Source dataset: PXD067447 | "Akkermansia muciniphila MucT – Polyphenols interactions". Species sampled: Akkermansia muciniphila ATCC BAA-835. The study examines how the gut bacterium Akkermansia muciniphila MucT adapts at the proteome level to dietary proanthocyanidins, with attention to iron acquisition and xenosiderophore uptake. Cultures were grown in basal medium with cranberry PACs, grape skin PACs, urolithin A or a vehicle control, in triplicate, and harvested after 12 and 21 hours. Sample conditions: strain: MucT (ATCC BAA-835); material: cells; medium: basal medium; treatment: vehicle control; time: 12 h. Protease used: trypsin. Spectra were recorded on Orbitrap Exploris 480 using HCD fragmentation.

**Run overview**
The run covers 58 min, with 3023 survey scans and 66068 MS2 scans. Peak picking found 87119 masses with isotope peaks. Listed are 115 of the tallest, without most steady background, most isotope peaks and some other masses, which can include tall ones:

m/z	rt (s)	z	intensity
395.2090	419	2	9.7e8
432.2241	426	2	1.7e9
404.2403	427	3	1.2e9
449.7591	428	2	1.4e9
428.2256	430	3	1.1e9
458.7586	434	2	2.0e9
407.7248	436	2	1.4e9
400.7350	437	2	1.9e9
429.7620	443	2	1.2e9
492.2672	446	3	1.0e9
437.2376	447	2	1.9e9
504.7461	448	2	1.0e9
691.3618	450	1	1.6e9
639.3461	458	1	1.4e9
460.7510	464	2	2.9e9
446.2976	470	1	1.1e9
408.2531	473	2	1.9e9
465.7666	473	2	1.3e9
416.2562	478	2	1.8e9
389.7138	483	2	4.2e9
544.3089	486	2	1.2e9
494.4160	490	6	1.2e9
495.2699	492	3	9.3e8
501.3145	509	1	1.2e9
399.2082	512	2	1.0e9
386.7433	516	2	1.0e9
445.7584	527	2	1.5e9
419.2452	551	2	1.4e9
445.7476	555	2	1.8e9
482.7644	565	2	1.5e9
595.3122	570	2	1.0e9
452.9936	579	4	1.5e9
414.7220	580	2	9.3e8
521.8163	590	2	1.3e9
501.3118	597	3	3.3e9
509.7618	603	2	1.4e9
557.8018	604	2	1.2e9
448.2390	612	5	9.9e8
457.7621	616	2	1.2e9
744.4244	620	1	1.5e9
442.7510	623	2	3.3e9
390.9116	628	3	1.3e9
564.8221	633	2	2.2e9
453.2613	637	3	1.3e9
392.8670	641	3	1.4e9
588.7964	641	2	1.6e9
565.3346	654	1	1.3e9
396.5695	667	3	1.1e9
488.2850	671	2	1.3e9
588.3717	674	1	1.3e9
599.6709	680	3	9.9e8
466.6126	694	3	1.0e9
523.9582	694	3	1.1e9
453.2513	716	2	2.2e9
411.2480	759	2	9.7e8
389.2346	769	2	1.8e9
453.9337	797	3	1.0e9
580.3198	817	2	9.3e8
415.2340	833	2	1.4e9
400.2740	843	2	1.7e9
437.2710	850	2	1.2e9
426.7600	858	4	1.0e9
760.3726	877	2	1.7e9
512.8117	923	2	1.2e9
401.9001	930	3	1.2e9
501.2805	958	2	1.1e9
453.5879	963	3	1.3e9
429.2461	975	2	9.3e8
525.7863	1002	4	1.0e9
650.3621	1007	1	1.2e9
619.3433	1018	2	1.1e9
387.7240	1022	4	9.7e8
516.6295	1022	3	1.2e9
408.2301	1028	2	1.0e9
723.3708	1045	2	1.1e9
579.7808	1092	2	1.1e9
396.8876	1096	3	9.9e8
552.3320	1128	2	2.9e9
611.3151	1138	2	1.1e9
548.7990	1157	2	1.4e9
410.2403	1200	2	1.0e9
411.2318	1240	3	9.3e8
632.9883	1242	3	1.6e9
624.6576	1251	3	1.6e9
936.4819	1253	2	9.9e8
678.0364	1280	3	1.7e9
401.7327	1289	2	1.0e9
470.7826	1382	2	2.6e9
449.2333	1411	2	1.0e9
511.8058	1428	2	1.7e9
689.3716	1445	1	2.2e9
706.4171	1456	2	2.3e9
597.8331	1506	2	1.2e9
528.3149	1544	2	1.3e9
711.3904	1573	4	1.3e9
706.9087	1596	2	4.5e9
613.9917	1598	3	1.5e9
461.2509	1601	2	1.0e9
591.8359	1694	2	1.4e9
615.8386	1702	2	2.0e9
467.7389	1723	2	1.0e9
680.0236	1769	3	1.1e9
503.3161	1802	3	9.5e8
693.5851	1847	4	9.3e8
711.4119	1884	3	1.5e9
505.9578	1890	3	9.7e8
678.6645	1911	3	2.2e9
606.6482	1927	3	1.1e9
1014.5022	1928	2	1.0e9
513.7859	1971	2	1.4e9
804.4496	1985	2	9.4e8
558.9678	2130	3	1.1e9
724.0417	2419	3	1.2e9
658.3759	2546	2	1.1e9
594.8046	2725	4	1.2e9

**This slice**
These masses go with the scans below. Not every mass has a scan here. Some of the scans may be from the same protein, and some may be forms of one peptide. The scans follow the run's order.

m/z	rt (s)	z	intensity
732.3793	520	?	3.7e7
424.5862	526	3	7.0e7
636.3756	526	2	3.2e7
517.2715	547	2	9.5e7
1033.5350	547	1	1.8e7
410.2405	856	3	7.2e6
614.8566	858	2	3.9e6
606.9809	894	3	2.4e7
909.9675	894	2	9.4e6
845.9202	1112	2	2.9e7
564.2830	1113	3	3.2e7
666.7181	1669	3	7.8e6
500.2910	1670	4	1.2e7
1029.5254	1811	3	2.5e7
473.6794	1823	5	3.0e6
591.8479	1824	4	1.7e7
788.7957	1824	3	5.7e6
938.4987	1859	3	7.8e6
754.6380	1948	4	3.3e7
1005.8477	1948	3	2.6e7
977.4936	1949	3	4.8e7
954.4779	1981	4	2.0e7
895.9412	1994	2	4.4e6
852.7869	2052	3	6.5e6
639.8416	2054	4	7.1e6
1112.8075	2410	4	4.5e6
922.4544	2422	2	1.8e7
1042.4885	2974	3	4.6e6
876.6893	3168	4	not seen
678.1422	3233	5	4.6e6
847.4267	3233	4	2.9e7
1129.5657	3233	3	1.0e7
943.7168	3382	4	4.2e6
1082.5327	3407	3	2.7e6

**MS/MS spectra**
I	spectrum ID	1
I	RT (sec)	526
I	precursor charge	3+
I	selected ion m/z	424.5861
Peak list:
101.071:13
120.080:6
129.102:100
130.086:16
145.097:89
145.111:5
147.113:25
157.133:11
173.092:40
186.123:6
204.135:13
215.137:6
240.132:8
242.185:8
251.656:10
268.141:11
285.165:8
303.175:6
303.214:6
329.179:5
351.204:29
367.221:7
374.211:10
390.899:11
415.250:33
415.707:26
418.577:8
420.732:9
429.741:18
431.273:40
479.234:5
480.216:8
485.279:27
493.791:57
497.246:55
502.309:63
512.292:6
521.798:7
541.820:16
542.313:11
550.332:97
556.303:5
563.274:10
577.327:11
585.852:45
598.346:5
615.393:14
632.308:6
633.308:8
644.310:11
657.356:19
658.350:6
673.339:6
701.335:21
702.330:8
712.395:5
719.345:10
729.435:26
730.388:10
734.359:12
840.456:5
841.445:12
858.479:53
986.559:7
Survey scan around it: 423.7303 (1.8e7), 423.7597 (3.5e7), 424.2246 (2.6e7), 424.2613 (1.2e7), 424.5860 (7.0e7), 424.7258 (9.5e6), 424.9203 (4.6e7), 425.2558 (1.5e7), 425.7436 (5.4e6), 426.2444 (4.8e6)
Matched peaks: 147.113 (y1); 303.214 (y2); 431.273 (y3); 502.309 (y4); 251.656 (y4++); 615.393 (y5); 729.435 (y6); 858.479 (y7); 429.741 (y7++); 493.791 (y8++); 550.332 (y9++); 367.221 (y9+++); 585.852 (y10++); 173.092 (b2); 657.356 (b6); 329.179 (b6++); 129.102 (y1-H2O); 130.086 (y1-NH3); 841.445 (y7-NH3); 541.820 (y9-NH3++); 145.097 (a2); 418.577 (parent-H2O+++); 242.185 (internal LK); 285.165 (internal QR); 101.071 (imm(Q))
First choice: TALKENLAQRK
Probability correct: 0.99
Runners-up: -
From: Trigger factor (tig, B2UQZ3)

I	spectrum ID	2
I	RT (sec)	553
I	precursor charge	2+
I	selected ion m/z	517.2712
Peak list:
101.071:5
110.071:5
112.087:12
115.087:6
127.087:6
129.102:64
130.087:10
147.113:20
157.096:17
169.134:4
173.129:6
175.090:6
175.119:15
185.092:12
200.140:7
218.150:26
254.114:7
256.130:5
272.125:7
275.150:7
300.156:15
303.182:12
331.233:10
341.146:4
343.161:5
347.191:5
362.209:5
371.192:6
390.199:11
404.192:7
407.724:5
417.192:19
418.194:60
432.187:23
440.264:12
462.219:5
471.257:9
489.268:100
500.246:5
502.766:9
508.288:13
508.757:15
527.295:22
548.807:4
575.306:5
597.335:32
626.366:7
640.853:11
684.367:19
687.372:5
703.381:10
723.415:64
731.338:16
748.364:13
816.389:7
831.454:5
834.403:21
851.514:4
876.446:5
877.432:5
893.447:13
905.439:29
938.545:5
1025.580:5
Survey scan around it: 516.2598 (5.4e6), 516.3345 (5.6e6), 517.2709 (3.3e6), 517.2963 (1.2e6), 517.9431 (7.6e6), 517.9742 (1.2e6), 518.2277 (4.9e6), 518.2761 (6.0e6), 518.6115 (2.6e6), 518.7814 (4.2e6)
Matched peaks: 147.113 (y1); 218.150 (y2); 347.191 (y3); 462.219 (y4); 575.306 (y5); 834.403 (y7); 905.439 (y8); 200.140 (b2); 816.389 (b7); 129.102 (y1-H2O); 130.087 (y1-NH3); 303.182 (a3); 508.757 (parent-NH3++); 101.071 (imm(Q))
First choice: KAMQIDEAK
Probability correct: 0.99
Runners-up: -
From: Trigger factor (tig, B2UQZ3)
Likely co-fragmented peptide: SPSSPASSKPVSPPAR (3+, m/z 517.94): 175.119 (y1); 185.092 (b2); 272.125 (b3); 440.264 (y4); 527.295 (y5); 626.366 (y6); 723.415 (y7); 851.514 (y8); 938.545 (y9); 1025.580 (y10)

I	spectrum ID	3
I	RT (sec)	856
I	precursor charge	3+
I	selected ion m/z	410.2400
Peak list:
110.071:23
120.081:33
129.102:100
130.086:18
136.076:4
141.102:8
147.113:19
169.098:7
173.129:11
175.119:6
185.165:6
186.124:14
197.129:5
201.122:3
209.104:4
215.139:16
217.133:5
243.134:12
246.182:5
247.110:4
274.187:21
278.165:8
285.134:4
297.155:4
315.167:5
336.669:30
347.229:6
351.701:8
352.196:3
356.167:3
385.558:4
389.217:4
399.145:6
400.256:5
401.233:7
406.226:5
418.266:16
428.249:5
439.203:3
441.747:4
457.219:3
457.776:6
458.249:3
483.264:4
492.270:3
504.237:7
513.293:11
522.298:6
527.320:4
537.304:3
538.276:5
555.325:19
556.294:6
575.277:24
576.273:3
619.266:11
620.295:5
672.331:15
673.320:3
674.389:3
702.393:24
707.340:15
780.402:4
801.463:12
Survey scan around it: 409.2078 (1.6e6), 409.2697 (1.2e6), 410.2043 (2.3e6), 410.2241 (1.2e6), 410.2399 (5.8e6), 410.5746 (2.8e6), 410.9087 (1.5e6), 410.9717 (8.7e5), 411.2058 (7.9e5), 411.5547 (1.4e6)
Matched peaks: 147.113 (y1); 246.182 (y2); 347.229 (y3); 418.266 (y4); 555.325 (y5); 278.165 (y5++); 702.393 (y6); 351.701 (y6++); 801.463 (y7); 401.233 (y7++); 457.776 (y8++); 522.298 (y9++); 186.124 (b2); 315.167 (b3); 428.249 (b4); 527.320 (b5); 674.389 (b6); 406.226 (b7++); 441.747 (b8++); 492.270 (b9++); 129.102 (y1-H2O); 130.086 (y1-NH3); 400.256 (y4-H2O); 201.122 (y4-NH3++); 513.293 (y9-H2O++); 169.098 (b2-NH3); 297.155 (b3-H2O); 483.264 (b9-H2O++); 209.104 (internal HA); 215.139 (internal EL-CO); 243.134 (internal EL); 285.134 (internal FH); 457.219 (internal FHAT); 110.071 (imm(H)); 120.081 (imm(F))
First choice: GKELVFHATVK
Probability correct: 0.99
Runners-up: -
From: Trigger factor (tig, B2UQZ3)

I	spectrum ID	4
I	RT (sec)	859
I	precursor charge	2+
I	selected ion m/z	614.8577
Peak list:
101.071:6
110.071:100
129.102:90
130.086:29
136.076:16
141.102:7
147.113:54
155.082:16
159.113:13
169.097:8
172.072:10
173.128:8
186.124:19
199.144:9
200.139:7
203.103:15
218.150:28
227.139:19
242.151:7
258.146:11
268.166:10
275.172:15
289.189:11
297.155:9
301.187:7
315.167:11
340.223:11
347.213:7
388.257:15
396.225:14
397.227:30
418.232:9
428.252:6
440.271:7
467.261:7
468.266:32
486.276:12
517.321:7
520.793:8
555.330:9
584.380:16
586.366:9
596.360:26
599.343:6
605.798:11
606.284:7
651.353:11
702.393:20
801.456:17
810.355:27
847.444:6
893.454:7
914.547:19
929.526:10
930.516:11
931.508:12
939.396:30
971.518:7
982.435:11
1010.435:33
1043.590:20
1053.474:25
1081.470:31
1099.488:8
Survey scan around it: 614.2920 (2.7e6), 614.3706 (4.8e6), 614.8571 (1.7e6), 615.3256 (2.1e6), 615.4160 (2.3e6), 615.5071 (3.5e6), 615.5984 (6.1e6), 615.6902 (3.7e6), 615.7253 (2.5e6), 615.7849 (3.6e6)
The same neutral mass as scan 3, in a different charge state and at about the same time. Recurring here: scan 3's b2, b3, b4, y1, y5, y6 and y7.
Matched peaks: 147.113 (y1); 555.330 (y5); 702.393 (y6); 801.456 (y7); 914.547 (y8); 1043.590 (y9); 186.124 (b2); 315.167 (b3); 428.252 (b4); 129.102 (y1-H2O); 130.086 (y1-NH3); 169.097 (b2-NH3); 297.155 (b3-H2O); 110.071 (imm(H))
First choice: GKELVFHATVK
Probability correct: 0.99
Runners-up: -
From: Trigger factor (tig, B2UQZ3)

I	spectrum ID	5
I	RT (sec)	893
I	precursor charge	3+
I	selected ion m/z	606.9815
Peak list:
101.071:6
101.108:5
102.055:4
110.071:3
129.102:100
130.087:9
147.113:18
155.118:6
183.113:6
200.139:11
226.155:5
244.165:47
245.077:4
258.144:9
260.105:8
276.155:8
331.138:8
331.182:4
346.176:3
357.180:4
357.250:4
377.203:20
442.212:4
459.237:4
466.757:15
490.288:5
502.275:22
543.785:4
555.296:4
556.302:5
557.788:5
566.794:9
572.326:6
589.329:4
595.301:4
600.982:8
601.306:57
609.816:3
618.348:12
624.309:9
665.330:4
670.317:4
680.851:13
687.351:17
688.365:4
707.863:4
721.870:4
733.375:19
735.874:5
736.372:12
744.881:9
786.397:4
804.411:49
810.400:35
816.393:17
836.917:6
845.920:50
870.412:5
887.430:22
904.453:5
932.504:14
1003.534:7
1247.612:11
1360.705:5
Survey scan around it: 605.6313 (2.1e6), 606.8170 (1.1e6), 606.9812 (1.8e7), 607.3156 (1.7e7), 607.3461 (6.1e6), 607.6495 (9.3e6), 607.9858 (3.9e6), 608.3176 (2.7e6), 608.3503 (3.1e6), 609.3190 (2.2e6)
Relative to scan 2, the neutral mass is about 785.39 Da heavier. Shared peaks include scan 2's b2, b7 and y1. Moved by the same mass: that scan's y2 to 1003.534 (y9 here), y4 to 1247.612 (y11 here), y5 to 1360.705 (y12 here).
Matched peaks: 147.113 (y1); 276.155 (y2); 377.203 (y3); 490.288 (y4); 618.348 (y5); 733.375 (y6); 804.411 (y7); 932.504 (y8); 466.757 (y8++); 1003.534 (y9); 502.275 (y9++); 566.794 (y10++); 1247.612 (y11); 624.309 (y11++); 1360.705 (y12); 680.851 (y12++); 744.881 (y13++); 810.400 (y14++); 845.920 (y15++); 200.139 (b2); 331.182 (b3); 459.237 (b4); 572.326 (b5); 687.351 (b6); 816.393 (b7); 887.430 (b8); 543.785 (b10++); 665.330 (b12++); 721.870 (b13++); 836.917 (b15++); 129.102 (y1-H2O); 130.087 (y1-NH3); 258.144 (y2-H2O); 786.397 (y7-H2O); 557.788 (y10-H2O++); 735.874 (y13-H2O++); 736.372 (y13-NH3++); 183.113 (b2-NH3); 442.212 (b4-NH3); 555.296 (b5-NH3); 670.317 (b6-NH3); 870.412 (b8-NH3); 101.108 (a1); 600.982 (parent-H2O+++); 245.077 (internal DE); 260.105 (internal MQ); 357.180 (internal QID); 101.071 (imm(Q)); 102.055 (imm(E))
First choice: KAMQIDEAKADQITEK
Probability correct: 0.99
Runners-up: -
From: Trigger factor (tig, B2UQZ3)

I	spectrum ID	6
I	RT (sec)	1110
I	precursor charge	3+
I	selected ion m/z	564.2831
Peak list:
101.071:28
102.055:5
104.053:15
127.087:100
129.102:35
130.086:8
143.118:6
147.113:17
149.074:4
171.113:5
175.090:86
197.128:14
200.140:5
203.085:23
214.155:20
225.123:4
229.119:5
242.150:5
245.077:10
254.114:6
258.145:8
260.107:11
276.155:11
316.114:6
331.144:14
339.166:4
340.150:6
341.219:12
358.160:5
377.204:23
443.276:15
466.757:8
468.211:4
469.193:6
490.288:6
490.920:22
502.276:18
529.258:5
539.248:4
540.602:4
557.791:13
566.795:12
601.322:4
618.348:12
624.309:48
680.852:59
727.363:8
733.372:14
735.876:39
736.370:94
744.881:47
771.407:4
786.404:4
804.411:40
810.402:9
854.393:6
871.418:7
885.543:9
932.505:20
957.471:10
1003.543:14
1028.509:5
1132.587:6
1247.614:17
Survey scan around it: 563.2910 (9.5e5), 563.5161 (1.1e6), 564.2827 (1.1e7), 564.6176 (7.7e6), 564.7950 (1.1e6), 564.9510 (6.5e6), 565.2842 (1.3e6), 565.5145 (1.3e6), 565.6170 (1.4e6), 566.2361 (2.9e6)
Against scan 5, the neutral mass is about 128.10 Da lighter. Shared peaks include scan 5's y9, y9++, y10++, y11, y11++, y12++, y13++ and y14++. Shifted by that mass: scan 5's b3 to 203.085 (b2 here), b4 to 331.144 (b3 here).
Matched peaks: 147.113 (y1); 276.155 (y2); 377.204 (y3); 490.288 (y4); 618.348 (y5); 733.372 (y6); 804.411 (y7); 932.505 (y8); 466.757 (y8++); 1003.543 (y9); 502.276 (y9++); 1132.587 (y10); 566.795 (y10++); 1247.614 (y11); 624.309 (y11++); 680.852 (y12++); 744.881 (y13++); 810.402 (y14++); 540.602 (y14+++); 203.085 (b2); 331.144 (b3); 129.102 (y1-H2O); 130.086 (y1-NH3); 258.145 (y2-H2O); 601.322 (y5-NH3); 786.404 (y7-H2O); 557.791 (y10-H2O++); 735.876 (y13-H2O++); 736.370 (y13-NH3++); 175.090 (a2); 200.140 (internal AK); 214.155 (internal QI-CO); 229.119 (internal ID); 242.150 (internal QI); 245.077 (internal DE); 260.107 (internal MQ); 316.114 (internal DEA); 340.150 (internal IDE-H2O); 358.160 (internal IDE); 101.071 (imm(Q)); 102.055 (imm(E)); 104.053 (imm(M))
First choice: AMQIDEAKADQITEK
Probability correct: 0.99
Runners-up: -
From: Trigger factor (tig, B2UQZ3)

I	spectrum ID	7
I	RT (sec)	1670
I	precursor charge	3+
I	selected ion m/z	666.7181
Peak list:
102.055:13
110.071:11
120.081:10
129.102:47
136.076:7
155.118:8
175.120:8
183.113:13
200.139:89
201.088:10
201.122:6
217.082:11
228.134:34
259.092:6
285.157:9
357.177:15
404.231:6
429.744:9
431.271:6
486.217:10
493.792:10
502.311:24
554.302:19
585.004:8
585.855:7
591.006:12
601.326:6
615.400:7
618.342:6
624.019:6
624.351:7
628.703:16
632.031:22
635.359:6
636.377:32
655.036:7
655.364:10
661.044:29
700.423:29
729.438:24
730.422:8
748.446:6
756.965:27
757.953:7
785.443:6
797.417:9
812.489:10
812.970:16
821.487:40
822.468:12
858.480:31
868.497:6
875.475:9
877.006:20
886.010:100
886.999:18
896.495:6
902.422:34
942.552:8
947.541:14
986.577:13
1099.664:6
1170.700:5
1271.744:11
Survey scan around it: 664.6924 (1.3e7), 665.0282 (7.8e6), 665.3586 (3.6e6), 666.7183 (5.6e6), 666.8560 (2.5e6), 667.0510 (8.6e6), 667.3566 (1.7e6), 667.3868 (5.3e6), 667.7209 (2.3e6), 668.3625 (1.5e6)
Against scan 1, this peptide measures about 726.40 Da heavier. Recurring here: scan 1's y3, y4, y5, y6, y7, y7++, y8++ and y10++.
Matched peaks: 431.271 (y3); 502.311 (y4); 615.400 (y5); 729.438 (y6); 858.480 (y7); 429.744 (y7++); 986.577 (y8); 493.792 (y8++); 1099.664 (y9); 1170.700 (y10); 585.855 (y10++); 1271.744 (y11); 636.377 (y11++); 700.423 (y12++); 756.965 (y13++); 821.487 (y14++); 886.010 (y15++); 591.006 (y15+++); 942.552 (y16++); 628.703 (y16+++); 228.134 (b2); 357.177 (b3); 486.217 (b4); 635.359 (b11++); 129.102 (y1-H2O); 748.446 (y13-NH3++); 812.489 (y14-H2O++); 812.970 (y14-NH3++); 877.006 (y15-H2O++); 200.139 (a2); 661.044 (parent-NH3+++); 259.092 (internal EE); 102.055 (imm(E))
First choice: NLEELKTALKENLAQRK
Probability correct: 0.99
Runners-up: -
From: Trigger factor (tig, B2UQZ3)

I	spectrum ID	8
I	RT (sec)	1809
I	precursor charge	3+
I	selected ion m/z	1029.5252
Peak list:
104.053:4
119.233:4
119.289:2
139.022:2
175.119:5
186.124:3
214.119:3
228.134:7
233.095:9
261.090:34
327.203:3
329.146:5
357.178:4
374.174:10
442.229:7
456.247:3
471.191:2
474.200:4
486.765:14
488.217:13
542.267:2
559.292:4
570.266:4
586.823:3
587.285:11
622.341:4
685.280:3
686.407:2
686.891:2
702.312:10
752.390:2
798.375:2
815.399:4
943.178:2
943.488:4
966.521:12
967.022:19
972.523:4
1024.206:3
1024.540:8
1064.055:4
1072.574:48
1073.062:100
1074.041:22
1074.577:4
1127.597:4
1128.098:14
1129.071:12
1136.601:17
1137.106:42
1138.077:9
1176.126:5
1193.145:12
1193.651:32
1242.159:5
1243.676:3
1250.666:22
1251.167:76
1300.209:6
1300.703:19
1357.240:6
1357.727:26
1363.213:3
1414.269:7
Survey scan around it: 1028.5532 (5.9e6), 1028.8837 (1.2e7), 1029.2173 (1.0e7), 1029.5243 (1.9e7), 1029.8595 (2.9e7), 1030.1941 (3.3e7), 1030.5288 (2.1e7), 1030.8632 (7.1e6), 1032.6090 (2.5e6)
Matched peaks: 175.119 (y1); 972.523 (y9); 486.765 (y9++); 586.823 (y11++); 1243.676 (y12); 622.341 (y12++); 966.521 (y18++); 261.090 (b2); 374.174 (b3); 488.217 (b4); 587.285 (b5); 702.312 (b6); 815.399 (b7); 1064.055 (y20-NH3++); 471.191 (b4-NH3); 685.280 (b6-NH3); 798.375 (b7-NH3); 233.095 (a2); 559.292 (a5); 327.203 (internal INV); 329.146 (internal NVD); 357.178 (internal EIN); 442.229 (internal INVD); 456.247 (internal EINV); 104.053 (imm(M)); 967.022 (y18++ M+1)
First choice: MEINVDIQPDC[Propionamide]TATLKASIPAETTAARR
Probability correct: 0.35
Runners-up: -
From: Trigger factor (tig, B2UQZ3), if the peptide is right

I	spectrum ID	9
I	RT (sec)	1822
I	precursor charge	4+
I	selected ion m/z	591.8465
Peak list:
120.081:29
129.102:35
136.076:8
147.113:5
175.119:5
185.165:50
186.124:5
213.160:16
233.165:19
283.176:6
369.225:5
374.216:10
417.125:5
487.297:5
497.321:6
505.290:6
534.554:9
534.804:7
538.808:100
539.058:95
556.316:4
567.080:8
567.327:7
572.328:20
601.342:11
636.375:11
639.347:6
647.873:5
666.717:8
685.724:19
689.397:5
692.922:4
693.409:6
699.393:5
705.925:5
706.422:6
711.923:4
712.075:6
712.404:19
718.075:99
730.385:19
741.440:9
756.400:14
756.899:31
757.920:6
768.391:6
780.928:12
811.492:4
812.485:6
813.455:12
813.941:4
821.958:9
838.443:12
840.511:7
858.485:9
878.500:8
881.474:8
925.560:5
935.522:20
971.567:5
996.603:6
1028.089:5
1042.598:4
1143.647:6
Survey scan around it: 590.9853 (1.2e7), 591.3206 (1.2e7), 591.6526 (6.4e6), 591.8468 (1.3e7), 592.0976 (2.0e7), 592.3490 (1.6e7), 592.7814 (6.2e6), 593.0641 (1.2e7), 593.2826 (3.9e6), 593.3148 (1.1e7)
Matched peaks: 175.119 (y1); 374.216 (y3); 487.297 (y4); 601.342 (y5); 730.385 (y6); 858.485 (y7); 971.567 (y8); 1042.598 (y9); 1143.647 (y10); 572.328 (y10++); 636.375 (y11++); 692.922 (y12++); 505.290 (y13+++); 821.958 (y14++); 878.500 (y15++); 935.522 (y16++); 666.717 (y17+++); 1028.089 (y18++); 685.724 (y18+++); 718.075 (y19+++); 567.080 (y20++++); 213.160 (b2); 813.455 (y14-NH3++); 538.808 (b10-NH3++); 185.165 (a2); 186.124 (internal GK); 283.176 (internal PGK); 639.347 (internal PGKNLE); 567.327 (y20++++ M+1)
First choice: VLPGKNLEELKTALKENLAQR
Probability correct: 0.99
Runners-up: -
From: Trigger factor (tig, B2UQZ3)

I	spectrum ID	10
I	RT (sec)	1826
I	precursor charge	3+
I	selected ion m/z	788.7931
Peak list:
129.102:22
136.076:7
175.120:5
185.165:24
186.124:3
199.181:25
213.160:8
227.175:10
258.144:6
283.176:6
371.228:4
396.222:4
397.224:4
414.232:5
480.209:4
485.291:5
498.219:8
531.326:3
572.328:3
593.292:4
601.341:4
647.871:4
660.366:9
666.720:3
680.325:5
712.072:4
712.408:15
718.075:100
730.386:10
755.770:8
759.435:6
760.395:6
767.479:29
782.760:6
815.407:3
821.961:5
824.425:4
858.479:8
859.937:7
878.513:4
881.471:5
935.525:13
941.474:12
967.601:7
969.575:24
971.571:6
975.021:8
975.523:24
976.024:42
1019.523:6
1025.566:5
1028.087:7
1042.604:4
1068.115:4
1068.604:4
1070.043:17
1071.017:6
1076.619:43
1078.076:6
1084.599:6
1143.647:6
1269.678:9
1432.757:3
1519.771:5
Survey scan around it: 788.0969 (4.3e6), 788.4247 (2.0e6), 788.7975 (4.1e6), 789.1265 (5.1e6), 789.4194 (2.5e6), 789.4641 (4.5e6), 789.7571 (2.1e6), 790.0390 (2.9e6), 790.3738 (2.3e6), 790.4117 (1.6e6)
Same neutral mass as scan 9, in a different charge state and at about the same time. Recurring here: scan 9's y9, y10, y10++, y14++, y15++, y16++, y18++ and y19+++.
Matched peaks: 175.120 (y1); 601.341 (y5); 730.386 (y6); 858.479 (y7); 971.571 (y8); 1042.604 (y9); 1143.647 (y10); 572.328 (y10++); 821.961 (y14++); 878.513 (y15++); 935.525 (y16++); 1028.087 (y18++); 1076.619 (y19++); 718.075 (y19+++); 755.770 (y20+++); 213.160 (b2); 1025.566 (y9-NH3); 185.165 (a2); 283.176 (internal PGK); 371.228 (internal ELK)
First choice: VLPGKNLEELKTALKENLAQR
Probability correct: 0.99
Runners-up: -
From: Trigger factor (tig, B2UQZ3)
Likely co-fragmented peptide: LITGVYAQSYGQDPLVEEVRK (3+, m/z 789.09): 227.175 (b2); 531.326 (y4); 660.366 (y5); 759.435 (y6); 969.575 (y8); 1084.599 (y9); 1269.678 (y11); 1519.771 (y13)

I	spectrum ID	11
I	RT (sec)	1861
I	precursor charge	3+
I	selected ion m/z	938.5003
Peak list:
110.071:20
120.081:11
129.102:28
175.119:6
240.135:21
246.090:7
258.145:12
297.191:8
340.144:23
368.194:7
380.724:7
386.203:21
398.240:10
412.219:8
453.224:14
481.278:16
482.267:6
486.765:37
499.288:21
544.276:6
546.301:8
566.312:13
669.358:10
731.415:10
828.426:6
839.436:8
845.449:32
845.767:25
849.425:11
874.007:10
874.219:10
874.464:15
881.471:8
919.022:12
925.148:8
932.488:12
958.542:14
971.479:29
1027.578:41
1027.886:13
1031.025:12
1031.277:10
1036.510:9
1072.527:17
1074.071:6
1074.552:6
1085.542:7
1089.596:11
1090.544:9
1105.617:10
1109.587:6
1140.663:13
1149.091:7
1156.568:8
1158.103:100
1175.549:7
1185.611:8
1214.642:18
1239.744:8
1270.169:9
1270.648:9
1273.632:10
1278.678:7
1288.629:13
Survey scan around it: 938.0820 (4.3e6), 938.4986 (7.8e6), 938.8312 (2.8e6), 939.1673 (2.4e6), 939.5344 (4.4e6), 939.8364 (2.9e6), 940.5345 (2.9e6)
Matched peaks: 1027.578 (y9); 1140.663 (y10); 1239.744 (y11); 1109.587 (y20++); 1158.103 (y21++); 1214.642 (y22++); 1278.678 (y23++); 258.145 (b2); 386.203 (b3); 499.288 (b4); 129.102 (y1-H2O); 1149.091 (y21-H2O++); 1270.169 (y23-NH3++); 240.135 (b2-H2O); 368.194 (b3-H2O); 481.278 (b4-H2O); 482.267 (b4-NH3); 932.488 (parent-H2O+++); 120.081 (imm(F))
First choice: EKQLPAMDDAFAEKVLPGKNLEELK
Probability correct: 0.90
Runners-up: -
From: Trigger factor (tig, B2UQZ3)

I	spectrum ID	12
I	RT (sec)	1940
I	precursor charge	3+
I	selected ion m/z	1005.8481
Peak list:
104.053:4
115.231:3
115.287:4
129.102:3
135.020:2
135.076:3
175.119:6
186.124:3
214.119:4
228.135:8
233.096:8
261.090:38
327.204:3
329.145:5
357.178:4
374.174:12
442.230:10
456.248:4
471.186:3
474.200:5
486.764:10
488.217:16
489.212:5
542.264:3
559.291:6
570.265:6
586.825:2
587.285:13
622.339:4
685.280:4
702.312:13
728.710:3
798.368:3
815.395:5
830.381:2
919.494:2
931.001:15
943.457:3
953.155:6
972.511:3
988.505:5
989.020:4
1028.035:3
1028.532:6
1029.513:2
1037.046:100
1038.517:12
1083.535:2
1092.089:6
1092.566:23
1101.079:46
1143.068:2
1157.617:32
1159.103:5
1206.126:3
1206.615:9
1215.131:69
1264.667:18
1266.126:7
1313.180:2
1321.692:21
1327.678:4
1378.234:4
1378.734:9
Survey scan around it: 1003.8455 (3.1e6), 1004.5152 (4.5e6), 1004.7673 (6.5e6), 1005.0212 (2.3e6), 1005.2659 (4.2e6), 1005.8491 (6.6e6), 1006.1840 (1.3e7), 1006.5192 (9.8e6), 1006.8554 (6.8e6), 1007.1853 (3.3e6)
Matched peaks: 175.119 (y1); 972.511 (y9); 486.764 (y9++); 586.825 (y11++); 622.339 (y12++); 931.001 (y18++); 988.505 (y19++); 1037.046 (y20++); 1101.079 (y21++); 1157.617 (y22++); 1215.131 (y23++); 1264.667 (y24++); 1321.692 (y25++); 1378.234 (y26++); 261.090 (b2); 374.174 (b3); 488.217 (b4); 587.285 (b5); 702.312 (b6); 815.395 (b7); 943.457 (b8); 1028.035 (y20-H2O++); 1028.532 (y20-NH3++); 1092.566 (y21-NH3++); 1206.126 (y23-H2O++); 1206.615 (y23-NH3++); 1313.180 (y25-NH3++); 471.186 (b4-NH3); 570.265 (b5-NH3); 685.280 (b6-NH3); 798.368 (b7-NH3); 233.096 (a2); 559.291 (a5); 186.124 (internal NV-CO); 214.119 (internal NV); 228.135 (internal IN); 327.204 (internal INV); 329.145 (internal NVD); 357.178 (internal EIN); 442.230 (internal INVD); 456.248 (internal EINV); 104.053 (imm(M)); 1378.734 (y26++ M+1)
First choice: MEINVDIQPDCTATLKASIPAETTAARR
Probability correct: 0.90
Runners-up: -
From: Trigger factor (tig, B2UQZ3)

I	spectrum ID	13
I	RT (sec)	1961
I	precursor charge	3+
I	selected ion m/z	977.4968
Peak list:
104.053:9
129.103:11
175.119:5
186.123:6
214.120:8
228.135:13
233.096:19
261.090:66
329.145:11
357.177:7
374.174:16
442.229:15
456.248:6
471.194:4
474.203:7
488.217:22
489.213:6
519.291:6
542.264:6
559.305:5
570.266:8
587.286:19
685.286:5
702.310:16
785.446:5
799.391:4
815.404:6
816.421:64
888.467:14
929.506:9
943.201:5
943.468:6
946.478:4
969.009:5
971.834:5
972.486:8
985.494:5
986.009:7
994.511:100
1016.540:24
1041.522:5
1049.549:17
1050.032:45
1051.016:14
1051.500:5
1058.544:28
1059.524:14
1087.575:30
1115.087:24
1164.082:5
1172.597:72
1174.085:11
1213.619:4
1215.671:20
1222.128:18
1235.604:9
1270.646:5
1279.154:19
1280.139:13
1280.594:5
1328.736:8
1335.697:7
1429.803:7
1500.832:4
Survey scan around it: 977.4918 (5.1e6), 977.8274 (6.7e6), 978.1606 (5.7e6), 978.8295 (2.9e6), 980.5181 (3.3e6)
Relative to scan 12, this peptide measures about 85.05 Da lighter. Shared peaks include scan 12's b2, b3, b4, b5, b6, b7 and y1. Shifted by that mass, divided by the ion's charge: that scan's y18++ to 888.467 (y17++ here), y20++ to 994.511 (y19++ here), y21++ to 1058.544 (y20++ here), y22++ to 1115.087 (y21++ here), y23++ to 1172.597 (y22++ here).
Matched peaks: 175.119 (y1); 519.291 (y5); 816.421 (y8); 929.506 (y9); 1016.540 (y10); 1087.575 (y11); 1215.671 (y12); 1429.803 (y14); 1500.832 (y15); 888.467 (y17++); 994.511 (y19++); 1058.544 (y20++); 1115.087 (y21++); 1172.597 (y22++); 1222.128 (y23++); 1279.154 (y24++); 1335.697 (y25++); 261.090 (b2); 374.174 (b3); 488.217 (b4); 587.286 (b5); 702.310 (b6); 815.404 (b7); 799.391 (y8-NH3); 456.248 (y9-H2O++); 1050.032 (y20-NH3++); 1164.082 (y22-NH3++); 1213.619 (y23-NH3++); 1270.646 (y24-NH3++); 471.194 (b4-NH3); 570.266 (b5-NH3); 685.286 (b6-NH3); 233.096 (a2); 186.123 (internal NV-CO); 214.120 (internal NV); 228.135 (internal IN); 329.145 (internal NVD); 357.177 (internal EIN); 442.229 (internal INVD); 104.053 (imm(M))
First choice: MEINVDIQPDC[Propionamide]TATLKASIPAETTAAR
Probability correct: 0.70
Runners-up: -
From: Trigger factor (tig, B2UQZ3), if the peptide is right

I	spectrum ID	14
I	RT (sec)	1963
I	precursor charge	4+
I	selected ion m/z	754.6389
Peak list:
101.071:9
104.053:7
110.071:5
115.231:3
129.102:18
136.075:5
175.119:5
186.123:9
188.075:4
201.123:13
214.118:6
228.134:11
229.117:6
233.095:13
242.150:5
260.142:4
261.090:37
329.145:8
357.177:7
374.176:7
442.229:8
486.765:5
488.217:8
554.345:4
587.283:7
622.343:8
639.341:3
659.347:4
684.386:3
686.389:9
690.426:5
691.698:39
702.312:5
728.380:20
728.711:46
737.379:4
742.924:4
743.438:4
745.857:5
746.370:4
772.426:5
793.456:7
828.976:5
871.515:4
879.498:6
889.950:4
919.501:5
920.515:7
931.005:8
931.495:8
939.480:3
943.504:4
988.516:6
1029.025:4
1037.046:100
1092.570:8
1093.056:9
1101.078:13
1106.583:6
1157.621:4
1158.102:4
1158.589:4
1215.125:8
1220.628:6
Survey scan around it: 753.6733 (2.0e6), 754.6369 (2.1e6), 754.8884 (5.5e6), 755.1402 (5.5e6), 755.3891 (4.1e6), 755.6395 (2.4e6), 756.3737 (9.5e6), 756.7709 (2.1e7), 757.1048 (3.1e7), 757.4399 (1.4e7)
Same neutral mass as scan 12, in a different charge state and at about the same time. Shared peaks include that scan's y9++, y12++, y18++, y19++, y20++, y21++, y22++ and y23++.
Matched peaks: 175.119 (y1); 486.765 (y9++); 622.343 (y12++); 686.389 (y13++); 742.924 (y14++); 793.456 (y15++); 828.976 (y16++); 879.498 (y17++); 931.005 (y18++); 988.516 (y19++); 659.347 (y19+++); 1037.046 (y20++); 691.698 (y20+++); 1101.078 (y21++); 1157.621 (y22++); 1215.125 (y23++); 261.090 (b2); 374.176 (b3); 488.217 (b4); 587.283 (b5); 702.312 (b6); 1092.570 (y21-NH3++); 233.095 (a2); 186.123 (internal NV-CO); 201.123 (internal SI); 214.118 (internal NV); 228.134 (internal IN); 229.117 (internal DI); 242.150 (internal IQ); 329.145 (internal NVD); 357.177 (internal EIN); 442.229 (internal INVD); 101.071 (imm(Q)); 104.053 (imm(M))
First choice: MEINVDIQPDCTATLKASIPAETTAARR
Probability correct: 0.99
Runners-up: -
From: Trigger factor (tig, B2UQZ3)

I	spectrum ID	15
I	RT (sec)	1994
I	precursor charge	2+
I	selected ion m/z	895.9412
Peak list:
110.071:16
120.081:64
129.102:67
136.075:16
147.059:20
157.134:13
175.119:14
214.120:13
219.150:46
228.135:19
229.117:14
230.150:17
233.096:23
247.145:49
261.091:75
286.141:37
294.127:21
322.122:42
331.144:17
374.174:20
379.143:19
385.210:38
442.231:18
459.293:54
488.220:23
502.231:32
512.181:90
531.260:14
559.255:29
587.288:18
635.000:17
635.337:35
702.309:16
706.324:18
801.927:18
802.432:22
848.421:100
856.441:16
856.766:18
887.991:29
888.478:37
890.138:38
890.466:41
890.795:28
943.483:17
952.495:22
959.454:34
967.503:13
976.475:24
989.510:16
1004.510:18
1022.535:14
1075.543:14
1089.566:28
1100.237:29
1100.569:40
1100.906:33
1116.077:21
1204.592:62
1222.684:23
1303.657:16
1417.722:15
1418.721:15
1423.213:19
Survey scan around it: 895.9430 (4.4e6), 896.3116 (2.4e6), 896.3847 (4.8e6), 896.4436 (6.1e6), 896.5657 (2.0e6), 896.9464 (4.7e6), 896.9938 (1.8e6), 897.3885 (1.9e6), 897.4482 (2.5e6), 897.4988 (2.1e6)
Relative to scan 12, this peptide measures about 1224.65 Da lighter. The peaks in common include that scan's b2, b3, b4, b5 and b6.
Matched peaks: 848.421 (y8); 976.475 (y9); 1089.566 (y10); 1204.592 (y11); 1303.657 (y12); 1417.722 (y13); 261.091 (b2); 374.174 (b3); 488.220 (b4); 587.288 (b5); 702.309 (b6); 129.102 (y1-H2O); 959.454 (y9-NH3); 233.096 (a2); 442.231 (internal INVD); 1418.721 (y13 M+1)
First choice: MEINVDIQPDCTATLK
Probability correct: 0.90
Runners-up: -
From: Trigger factor (tig, B2UQZ3)

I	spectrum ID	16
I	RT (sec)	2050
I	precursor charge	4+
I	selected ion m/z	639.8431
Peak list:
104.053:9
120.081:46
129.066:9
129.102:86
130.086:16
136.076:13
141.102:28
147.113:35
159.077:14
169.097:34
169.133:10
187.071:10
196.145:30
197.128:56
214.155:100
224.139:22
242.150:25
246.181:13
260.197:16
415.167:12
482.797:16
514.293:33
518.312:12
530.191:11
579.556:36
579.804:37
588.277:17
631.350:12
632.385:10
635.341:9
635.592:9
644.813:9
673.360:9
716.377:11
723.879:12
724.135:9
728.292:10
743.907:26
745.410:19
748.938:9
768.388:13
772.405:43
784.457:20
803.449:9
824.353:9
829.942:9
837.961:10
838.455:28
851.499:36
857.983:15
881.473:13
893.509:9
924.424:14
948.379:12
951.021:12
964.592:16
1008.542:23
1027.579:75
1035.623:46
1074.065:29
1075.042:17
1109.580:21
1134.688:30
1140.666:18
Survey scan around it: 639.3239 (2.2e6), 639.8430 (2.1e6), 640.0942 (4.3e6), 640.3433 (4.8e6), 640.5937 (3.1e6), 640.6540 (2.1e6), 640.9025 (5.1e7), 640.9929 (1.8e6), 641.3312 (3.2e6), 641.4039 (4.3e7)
Against scan 11, this peptide measures about 257.14 Da lighter. Recurring here: that scan's y9, y10 and y20++. Shifted by that mass: that scan's b4 to 242.150 (b2 here).
Matched peaks: 147.113 (y1); 260.197 (y2); 745.410 (y6); 1027.579 (y9); 514.293 (y9++); 1140.666 (y10); 748.938 (y13++); 784.457 (y14++); 857.983 (y15++); 893.509 (y16++); 951.021 (y17++); 1008.542 (y18++); 1074.065 (y19++); 716.377 (y19+++); 1109.580 (y20++); 772.405 (y21+++); 579.556 (y21++++); 242.150 (b2); 129.102 (y1-H2O); 130.086 (y1-NH3); 224.139 (b2-H2O); 824.353 (b8-H2O); 214.155 (a2); 635.341 (parent-H2O++++); 141.102 (internal PA-CO); 159.077 (internal DA-CO); 169.097 (internal PA); 187.071 (internal DA); 415.167 (internal PAMD); 530.191 (internal PAMDD); 104.053 (imm(M)); 120.081 (imm(F)); 579.804 (y21++++ M+1); 635.592 (parent-H2O++++ M+1)
First choice: QLPAMDDAFAEKVLPGKNLEELK
Probability correct: 0.99
Runners-up: -
From: Trigger factor (tig, B2UQZ3)

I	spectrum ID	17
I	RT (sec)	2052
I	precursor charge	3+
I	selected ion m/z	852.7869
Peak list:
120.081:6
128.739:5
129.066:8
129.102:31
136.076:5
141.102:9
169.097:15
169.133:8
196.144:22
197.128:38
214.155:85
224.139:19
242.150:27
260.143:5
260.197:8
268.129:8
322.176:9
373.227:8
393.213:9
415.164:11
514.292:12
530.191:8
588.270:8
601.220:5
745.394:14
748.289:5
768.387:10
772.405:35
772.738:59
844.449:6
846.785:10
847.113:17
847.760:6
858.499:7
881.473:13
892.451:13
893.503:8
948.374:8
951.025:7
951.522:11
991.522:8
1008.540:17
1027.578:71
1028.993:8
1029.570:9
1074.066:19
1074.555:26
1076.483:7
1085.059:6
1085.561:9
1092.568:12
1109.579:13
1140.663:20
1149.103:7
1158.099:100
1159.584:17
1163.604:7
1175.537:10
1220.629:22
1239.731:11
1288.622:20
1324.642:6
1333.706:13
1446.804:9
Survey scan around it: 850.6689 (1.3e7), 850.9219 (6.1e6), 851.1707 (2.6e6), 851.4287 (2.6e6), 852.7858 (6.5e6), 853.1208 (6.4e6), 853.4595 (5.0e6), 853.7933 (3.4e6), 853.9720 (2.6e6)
Same neutral mass as scan 16, at another charge and at about the same time. Shared peaks include that scan's y9++, y10, y16++, y17++, y18++, y19++, y20++ and y21+++.
Matched peaks: 260.197 (y2); 1027.578 (y9); 514.292 (y9++); 1140.663 (y10); 1239.731 (y11); 893.503 (y16++); 951.025 (y17++); 1008.540 (y18++); 1074.066 (y19++); 1109.579 (y20++); 1158.099 (y21++); 772.405 (y21+++); 242.150 (b2); 129.102 (y1-H2O); 1149.103 (y21-H2O++); 224.139 (b2-H2O); 322.176 (b3-NH3); 393.213 (b4-NH3); 214.155 (a2); 846.785 (parent-H2O+++); 847.113 (parent-NH3+++); 141.102 (internal PA-CO); 169.097 (internal PA); 415.164 (internal PAMD); 530.191 (internal PAMDD); 120.081 (imm(F)); 772.738 (y21+++ M+1); 951.522 (y17++ M+1)
First choice: QLPAMDDAFAEKVLPGKNLEELK
Probability correct: 0.90
Runners-up: -
From: Trigger factor (tig, B2UQZ3)
Likely co-fragmented peptide: MKLLGATVFPIESGSR (2+, m/z 853.47): 260.143 (b2); 373.227 (b3); 892.451 (y8); 991.522 (y9); 1092.568 (y10); 1163.604 (y11); 1220.629 (y12); 1333.706 (y13); 1446.804 (y14)

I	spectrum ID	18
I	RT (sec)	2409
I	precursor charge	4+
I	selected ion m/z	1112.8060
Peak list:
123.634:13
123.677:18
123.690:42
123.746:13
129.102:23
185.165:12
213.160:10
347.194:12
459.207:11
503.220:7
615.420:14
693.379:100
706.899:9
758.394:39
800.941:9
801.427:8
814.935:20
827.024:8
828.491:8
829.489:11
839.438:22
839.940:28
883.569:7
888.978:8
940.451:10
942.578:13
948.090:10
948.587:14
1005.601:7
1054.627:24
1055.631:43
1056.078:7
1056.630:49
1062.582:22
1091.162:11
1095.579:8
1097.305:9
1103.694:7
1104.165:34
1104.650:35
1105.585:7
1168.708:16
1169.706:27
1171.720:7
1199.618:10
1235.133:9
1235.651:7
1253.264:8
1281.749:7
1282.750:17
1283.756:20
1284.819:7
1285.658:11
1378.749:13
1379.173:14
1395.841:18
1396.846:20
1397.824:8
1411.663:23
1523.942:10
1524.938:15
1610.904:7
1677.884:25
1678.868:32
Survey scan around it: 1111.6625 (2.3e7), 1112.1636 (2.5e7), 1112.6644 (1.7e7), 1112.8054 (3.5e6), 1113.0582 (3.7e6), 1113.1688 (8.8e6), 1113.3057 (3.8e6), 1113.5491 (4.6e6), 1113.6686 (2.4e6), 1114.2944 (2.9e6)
Matched peaks: 1062.582 (y9); 1677.884 (y14); 839.438 (y14++); 888.978 (y15++); 213.160 (b2); 129.102 (y1-H2O); 185.165 (a2); 839.940 (y14++ M+1)
First choice: VLSFGKPEQSLDDQGNYTATSTMTVVPEFELPEYKGIEVK via the M+1 peak
Probability correct: 0.50
Runners-up: VLSFGKPEQSLDDQGN[Deamidated]YTATSTMTVVPEFELPEYKGIEVK (0.05)
The 1 Da shift has two readings: isotope or deamidation.
From: Trigger factor (tig, B2UQZ3), if the peptide is right

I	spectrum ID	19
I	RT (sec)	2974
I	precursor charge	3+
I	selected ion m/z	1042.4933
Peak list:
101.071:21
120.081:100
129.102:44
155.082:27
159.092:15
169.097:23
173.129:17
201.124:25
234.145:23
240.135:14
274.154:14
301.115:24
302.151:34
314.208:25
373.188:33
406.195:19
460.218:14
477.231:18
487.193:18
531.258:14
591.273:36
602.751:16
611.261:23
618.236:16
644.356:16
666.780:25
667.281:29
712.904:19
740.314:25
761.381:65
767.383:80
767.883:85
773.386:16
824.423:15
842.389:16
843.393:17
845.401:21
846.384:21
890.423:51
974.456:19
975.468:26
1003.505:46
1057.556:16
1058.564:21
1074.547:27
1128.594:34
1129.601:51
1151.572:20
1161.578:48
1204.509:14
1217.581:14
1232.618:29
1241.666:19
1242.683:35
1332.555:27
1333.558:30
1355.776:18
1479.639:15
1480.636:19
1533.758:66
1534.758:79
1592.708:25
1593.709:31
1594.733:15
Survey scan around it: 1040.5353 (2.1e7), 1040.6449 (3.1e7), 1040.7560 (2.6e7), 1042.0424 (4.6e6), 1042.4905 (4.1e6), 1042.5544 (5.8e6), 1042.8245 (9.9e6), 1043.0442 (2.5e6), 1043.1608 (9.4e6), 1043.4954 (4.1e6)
Matched peaks: 234.145 (y2); 406.195 (y4); 477.231 (y5); 591.273 (y6); 761.381 (y8); 890.423 (y9); 1003.505 (y10); 1074.547 (y11); 1161.578 (y12); 1232.618 (y13); 1533.758 (y16); 767.383 (y16++); 301.115 (b3); 487.193 (b4); 618.236 (b5); 845.401 (b7); 1204.509 (b10); 602.751 (b10++); 1332.555 (b11); 666.780 (b11++); 1479.639 (b12); 740.314 (b12++); 1592.708 (b13); 129.102 (y1-H2O); 155.082 (internal PG); 302.151 (internal PGF); 373.188 (internal PGFA); 460.218 (internal PGFAS); 531.258 (internal PGFASA); 101.071 (imm(Q)); 120.081 (imm(F)); 159.092 (imm(W)); 667.281 (b11++ M+1); 767.883 (y16++ M+1); 1333.558 (b11 M+1); 1480.636 (b12 M+1); 1534.758 (y16 M+1); 1593.709 (b13 M+1)
First choice: DGQWMKVEDDQFLPGFASALEGLNAGDSK
Probability correct: 0.99
Runners-up: -
From: Trigger factor (tig, B2UQZ3)

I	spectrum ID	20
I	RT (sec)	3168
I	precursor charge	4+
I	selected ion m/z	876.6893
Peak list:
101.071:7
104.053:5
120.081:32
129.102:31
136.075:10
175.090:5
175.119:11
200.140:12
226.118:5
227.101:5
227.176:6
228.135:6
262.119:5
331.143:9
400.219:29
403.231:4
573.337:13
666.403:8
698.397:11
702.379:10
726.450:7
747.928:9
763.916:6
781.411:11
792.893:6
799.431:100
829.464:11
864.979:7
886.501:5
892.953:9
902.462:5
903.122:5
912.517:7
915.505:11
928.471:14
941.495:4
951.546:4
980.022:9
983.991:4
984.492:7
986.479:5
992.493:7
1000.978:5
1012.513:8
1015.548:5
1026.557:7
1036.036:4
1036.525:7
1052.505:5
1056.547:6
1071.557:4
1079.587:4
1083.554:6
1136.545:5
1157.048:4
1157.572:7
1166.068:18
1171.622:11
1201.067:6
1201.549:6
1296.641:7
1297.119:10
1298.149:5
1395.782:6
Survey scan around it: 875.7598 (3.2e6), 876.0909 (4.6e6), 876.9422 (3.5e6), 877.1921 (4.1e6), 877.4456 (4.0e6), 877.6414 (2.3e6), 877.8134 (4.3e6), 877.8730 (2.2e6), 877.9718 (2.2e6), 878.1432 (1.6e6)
Matched peaks: 175.119 (y1); 403.231 (y3); 573.337 (y5); 702.379 (y6); 799.431 (y7); 400.219 (y7++); 912.517 (y8); 1026.557 (y9); 331.143 (b3); 1201.549 (b11); 986.479 (b18++); 1166.068 (b21++); 1036.036 (y18-H2O++); 1036.525 (y18-NH3++); 1157.048 (b21-H2O++); 175.090 (a2); 200.140 (internal AK); 227.101 (internal PE); 228.135 (internal NL); 262.119 (internal FN); 101.071 (imm(Q)); 104.053 (imm(M)); 120.081 (imm(F))
First choice: AMQIDEAKADQITEKLADMLDFNLPEAVVER
Probability correct: 0.90
Runners-up: -
From: Trigger factor (tig, B2UQZ3)

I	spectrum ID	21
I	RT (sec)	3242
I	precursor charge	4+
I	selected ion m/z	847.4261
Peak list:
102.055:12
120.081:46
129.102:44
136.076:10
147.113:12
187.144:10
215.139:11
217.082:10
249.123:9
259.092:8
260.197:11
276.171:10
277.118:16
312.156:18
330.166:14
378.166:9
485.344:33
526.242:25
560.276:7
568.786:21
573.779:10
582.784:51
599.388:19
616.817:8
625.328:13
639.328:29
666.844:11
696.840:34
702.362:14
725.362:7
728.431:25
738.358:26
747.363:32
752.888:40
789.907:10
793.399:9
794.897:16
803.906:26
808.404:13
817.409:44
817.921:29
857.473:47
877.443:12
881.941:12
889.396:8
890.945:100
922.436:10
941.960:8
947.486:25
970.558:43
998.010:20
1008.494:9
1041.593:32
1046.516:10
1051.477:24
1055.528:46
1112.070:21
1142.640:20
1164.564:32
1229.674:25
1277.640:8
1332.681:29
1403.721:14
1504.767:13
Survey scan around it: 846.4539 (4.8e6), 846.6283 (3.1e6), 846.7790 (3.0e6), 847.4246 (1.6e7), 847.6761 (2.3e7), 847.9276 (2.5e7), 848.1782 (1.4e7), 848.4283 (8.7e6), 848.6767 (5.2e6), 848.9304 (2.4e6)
Matched peaks: 147.113 (y1); 260.197 (y2); 485.344 (y4); 599.388 (y5); 728.431 (y6); 857.473 (y7); 970.558 (y8); 1041.593 (y9); 1142.640 (y10); 1229.674 (y11); 1332.681 (y12); 666.844 (y12++); 1403.721 (y13); 702.362 (y13++); 1504.767 (y14); 752.888 (y14++); 817.409 (y15++); 890.945 (y16++); 947.486 (y17++); 998.010 (y18++); 1055.528 (y19++); 1112.070 (y20++); 276.171 (b2); 793.399 (b6); 922.436 (b7); 1051.477 (b8); 526.242 (b8++); 1164.564 (b9); 582.784 (b9++); 1277.640 (b10); 639.328 (b10++); 696.840 (b11++); 747.363 (b12++); 803.906 (b13++); 877.443 (b14++); 941.960 (b15++); 129.102 (y1-H2O); 808.404 (y15-H2O++); 881.941 (y16-H2O++); 1046.516 (y19-H2O++); 573.779 (b9-H2O++); 738.358 (b12-H2O++); 794.897 (b13-H2O++); 187.144 (internal TL-CO); 215.139 (internal TL); 217.082 (internal DT); 249.123 (internal FE-CO); 259.092 (internal EE); 277.118 (internal FE); 312.156 (internal LDT-H2O); 330.166 (internal LDT); 378.166 (internal FET); 102.055 (imm(E)); 120.081 (imm(F))
First choice: FKKEMEEELLDTLFETACSTALEENPKLK
Probability correct: 0.99
Runners-up: -
From: Trigger factor (tig, B2UQZ3)

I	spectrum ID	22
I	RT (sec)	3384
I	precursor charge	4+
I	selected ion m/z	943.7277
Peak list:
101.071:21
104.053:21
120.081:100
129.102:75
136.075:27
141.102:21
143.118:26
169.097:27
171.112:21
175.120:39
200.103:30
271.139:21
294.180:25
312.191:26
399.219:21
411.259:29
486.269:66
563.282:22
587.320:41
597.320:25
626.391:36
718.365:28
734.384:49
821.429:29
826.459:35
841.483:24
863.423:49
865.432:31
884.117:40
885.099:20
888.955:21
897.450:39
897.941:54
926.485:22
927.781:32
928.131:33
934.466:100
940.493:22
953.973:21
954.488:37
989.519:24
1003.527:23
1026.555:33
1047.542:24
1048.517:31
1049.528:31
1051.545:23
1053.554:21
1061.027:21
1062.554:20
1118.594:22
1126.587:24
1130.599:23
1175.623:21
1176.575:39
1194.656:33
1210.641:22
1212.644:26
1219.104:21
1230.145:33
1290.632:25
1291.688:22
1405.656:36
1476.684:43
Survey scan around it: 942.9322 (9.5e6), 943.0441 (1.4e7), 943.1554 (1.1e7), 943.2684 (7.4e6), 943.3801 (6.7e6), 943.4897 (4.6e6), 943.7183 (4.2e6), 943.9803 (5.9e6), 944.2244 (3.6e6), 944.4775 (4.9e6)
Matched peaks: 175.120 (y1); 486.269 (y4); 587.320 (y5); 734.384 (y6); 863.423 (y7); 934.466 (y8); 1047.542 (y9); 1175.623 (y10); 171.112 (b2); 399.219 (b4); 626.391 (b6); 1026.555 (b10); 1290.632 (b25-NH3++); 143.118 (a2); 101.071 (imm(Q)); 120.081 (imm(F))
First choice: GIEVKVPSSEVTEADVEEALNSLAEQIAEFTPVDR
Probability correct: 0.90
Runners-up: -
From: Trigger factor (tig, B2UQZ3)

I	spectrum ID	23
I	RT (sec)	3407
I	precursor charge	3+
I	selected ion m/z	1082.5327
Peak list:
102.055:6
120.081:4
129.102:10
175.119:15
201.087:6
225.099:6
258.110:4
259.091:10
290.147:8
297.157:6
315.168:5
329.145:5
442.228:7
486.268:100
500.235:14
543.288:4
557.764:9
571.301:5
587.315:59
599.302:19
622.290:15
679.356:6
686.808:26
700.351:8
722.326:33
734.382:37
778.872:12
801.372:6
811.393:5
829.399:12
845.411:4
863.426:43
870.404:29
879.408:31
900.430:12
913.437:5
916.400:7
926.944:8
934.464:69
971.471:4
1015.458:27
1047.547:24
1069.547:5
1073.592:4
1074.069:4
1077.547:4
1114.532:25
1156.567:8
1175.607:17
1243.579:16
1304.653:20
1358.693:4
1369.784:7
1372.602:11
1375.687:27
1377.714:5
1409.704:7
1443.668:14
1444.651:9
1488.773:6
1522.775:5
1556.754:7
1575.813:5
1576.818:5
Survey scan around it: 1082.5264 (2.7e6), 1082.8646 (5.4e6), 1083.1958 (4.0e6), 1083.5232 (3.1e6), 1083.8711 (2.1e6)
Relative to scan 22, this peptide measures about 526.31 Da lighter. Shared peaks include that scan's y1, y4, y5, y6, y7, y8, y9 and y10.
Matched peaks: 175.119 (y1); 290.147 (y2); 486.268 (y4); 587.315 (y5); 734.382 (y6); 863.426 (y7); 934.464 (y8); 1047.547 (y9); 1175.607 (y10); 1304.653 (y11); 1375.687 (y12); 1488.773 (y13); 1575.813 (y14); 500.235 (b5); 599.302 (b6); 700.351 (b7); 829.399 (b8); 900.430 (b9); 1015.458 (b10); 1114.532 (b11); 1243.579 (b12); 1372.602 (b13); 811.393 (b8-H2O); 201.087 (internal EA); 258.110 (internal EQ); 259.091 (internal EE); 297.157 (internal LNS-H2O); 315.168 (internal LNS); 329.145 (internal AEQ); 442.228 (internal LAEQ); 102.055 (imm(E)); 120.081 (imm(F)); 1576.818 (y14 M+1)
First choice: VPSSEVTEADVEEALNSLAEQIAEFTPVDR
Probability correct: 0.65
Runners-up: PVSSEVTEADVEEALNSLAEQIAEFTPVDR (0.30)
These differ by one swap of neighbours.
From: Trigger factor (tig, B2UQZ3), if the peptide is right

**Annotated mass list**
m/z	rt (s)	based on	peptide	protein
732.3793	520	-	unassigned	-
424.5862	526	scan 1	TALKENLAQRK	tig
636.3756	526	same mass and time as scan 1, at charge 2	TALKENLAQRK	tig
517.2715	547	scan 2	KAMQIDEAK	tig
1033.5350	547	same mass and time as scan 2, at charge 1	KAMQIDEAK	tig
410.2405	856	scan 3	GKELVFHATVK	tig
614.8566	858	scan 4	GKELVFHATVK	tig
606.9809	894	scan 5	KAMQIDEAKADQITEK	tig
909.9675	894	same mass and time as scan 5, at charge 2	KAMQIDEAKADQITEK	tig
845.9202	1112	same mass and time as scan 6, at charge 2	AMQIDEAKADQITEK	tig
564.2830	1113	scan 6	AMQIDEAKADQITEK	tig
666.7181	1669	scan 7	NLEELKTALKENLAQRK	tig
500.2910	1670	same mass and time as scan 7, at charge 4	NLEELKTALKENLAQRK	tig
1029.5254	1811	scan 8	MEINVDIQPDC[Propionamide]TATLKASIPAETTAARR (only a guess)	tig, if the peptide is right
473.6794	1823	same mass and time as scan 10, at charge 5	VLPGKNLEELKTALKENLAQR	tig
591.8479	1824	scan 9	VLPGKNLEELKTALKENLAQR	tig
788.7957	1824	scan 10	VLPGKNLEELKTALKENLAQR	tig
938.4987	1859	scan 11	EKQLPAMDDAFAEKVLPGKNLEELK	tig
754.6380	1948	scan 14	MEINVDIQPDCTATLKASIPAETTAARR	tig
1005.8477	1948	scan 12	MEINVDIQPDCTATLKASIPAETTAARR	tig
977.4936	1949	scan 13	MEINVDIQPDC[Propionamide]TATLKASIPAETTAAR (uncertain)	tig, if the peptide is right
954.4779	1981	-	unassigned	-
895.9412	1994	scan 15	MEINVDIQPDCTATLK	tig
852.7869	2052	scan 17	QLPAMDDAFAEKVLPGKNLEELK	tig
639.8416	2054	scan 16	QLPAMDDAFAEKVLPGKNLEELK	tig
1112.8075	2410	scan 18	VLSFGKPEQSLDDQGNYTATSTMTVVPEFELPEYKGIEVK via the M+1 peak (uncertain)	tig, if the peptide is right
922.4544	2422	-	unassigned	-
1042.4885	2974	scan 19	DGQWMKVEDDQFLPGFASALEGLNAGDSK	tig
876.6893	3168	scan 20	AMQIDEAKADQITEKLADMLDFNLPEAVVER	tig
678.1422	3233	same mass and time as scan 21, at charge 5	FKKEMEEELLDTLFETACSTALEENPKLK	tig
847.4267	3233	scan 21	FKKEMEEELLDTLFETACSTALEENPKLK	tig
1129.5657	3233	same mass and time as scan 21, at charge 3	FKKEMEEELLDTLFETACSTALEENPKLK	tig
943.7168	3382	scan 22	GIEVKVPSSEVTEADVEEALNSLAEQIAEFTPVDR	tig
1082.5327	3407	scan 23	VPSSEVTEADVEEALNSLAEQIAEFTPVDR (uncertain)	tig, if the peptide is right

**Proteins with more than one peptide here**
- Scans 1, 2, 3, 4, 5, 6, 7, 9, 10, 11, 12, 14, 15, 16, 17, 19, 20, 21 and 22: 15 peptides of Trigger factor (tig, B2UQZ3). These scans cover residues 1-28, 58-86, 122-156, 192-220, 237-247 and 251-317 of its 436 residues. Scans 8, 13, 18 and 23 may belong here too.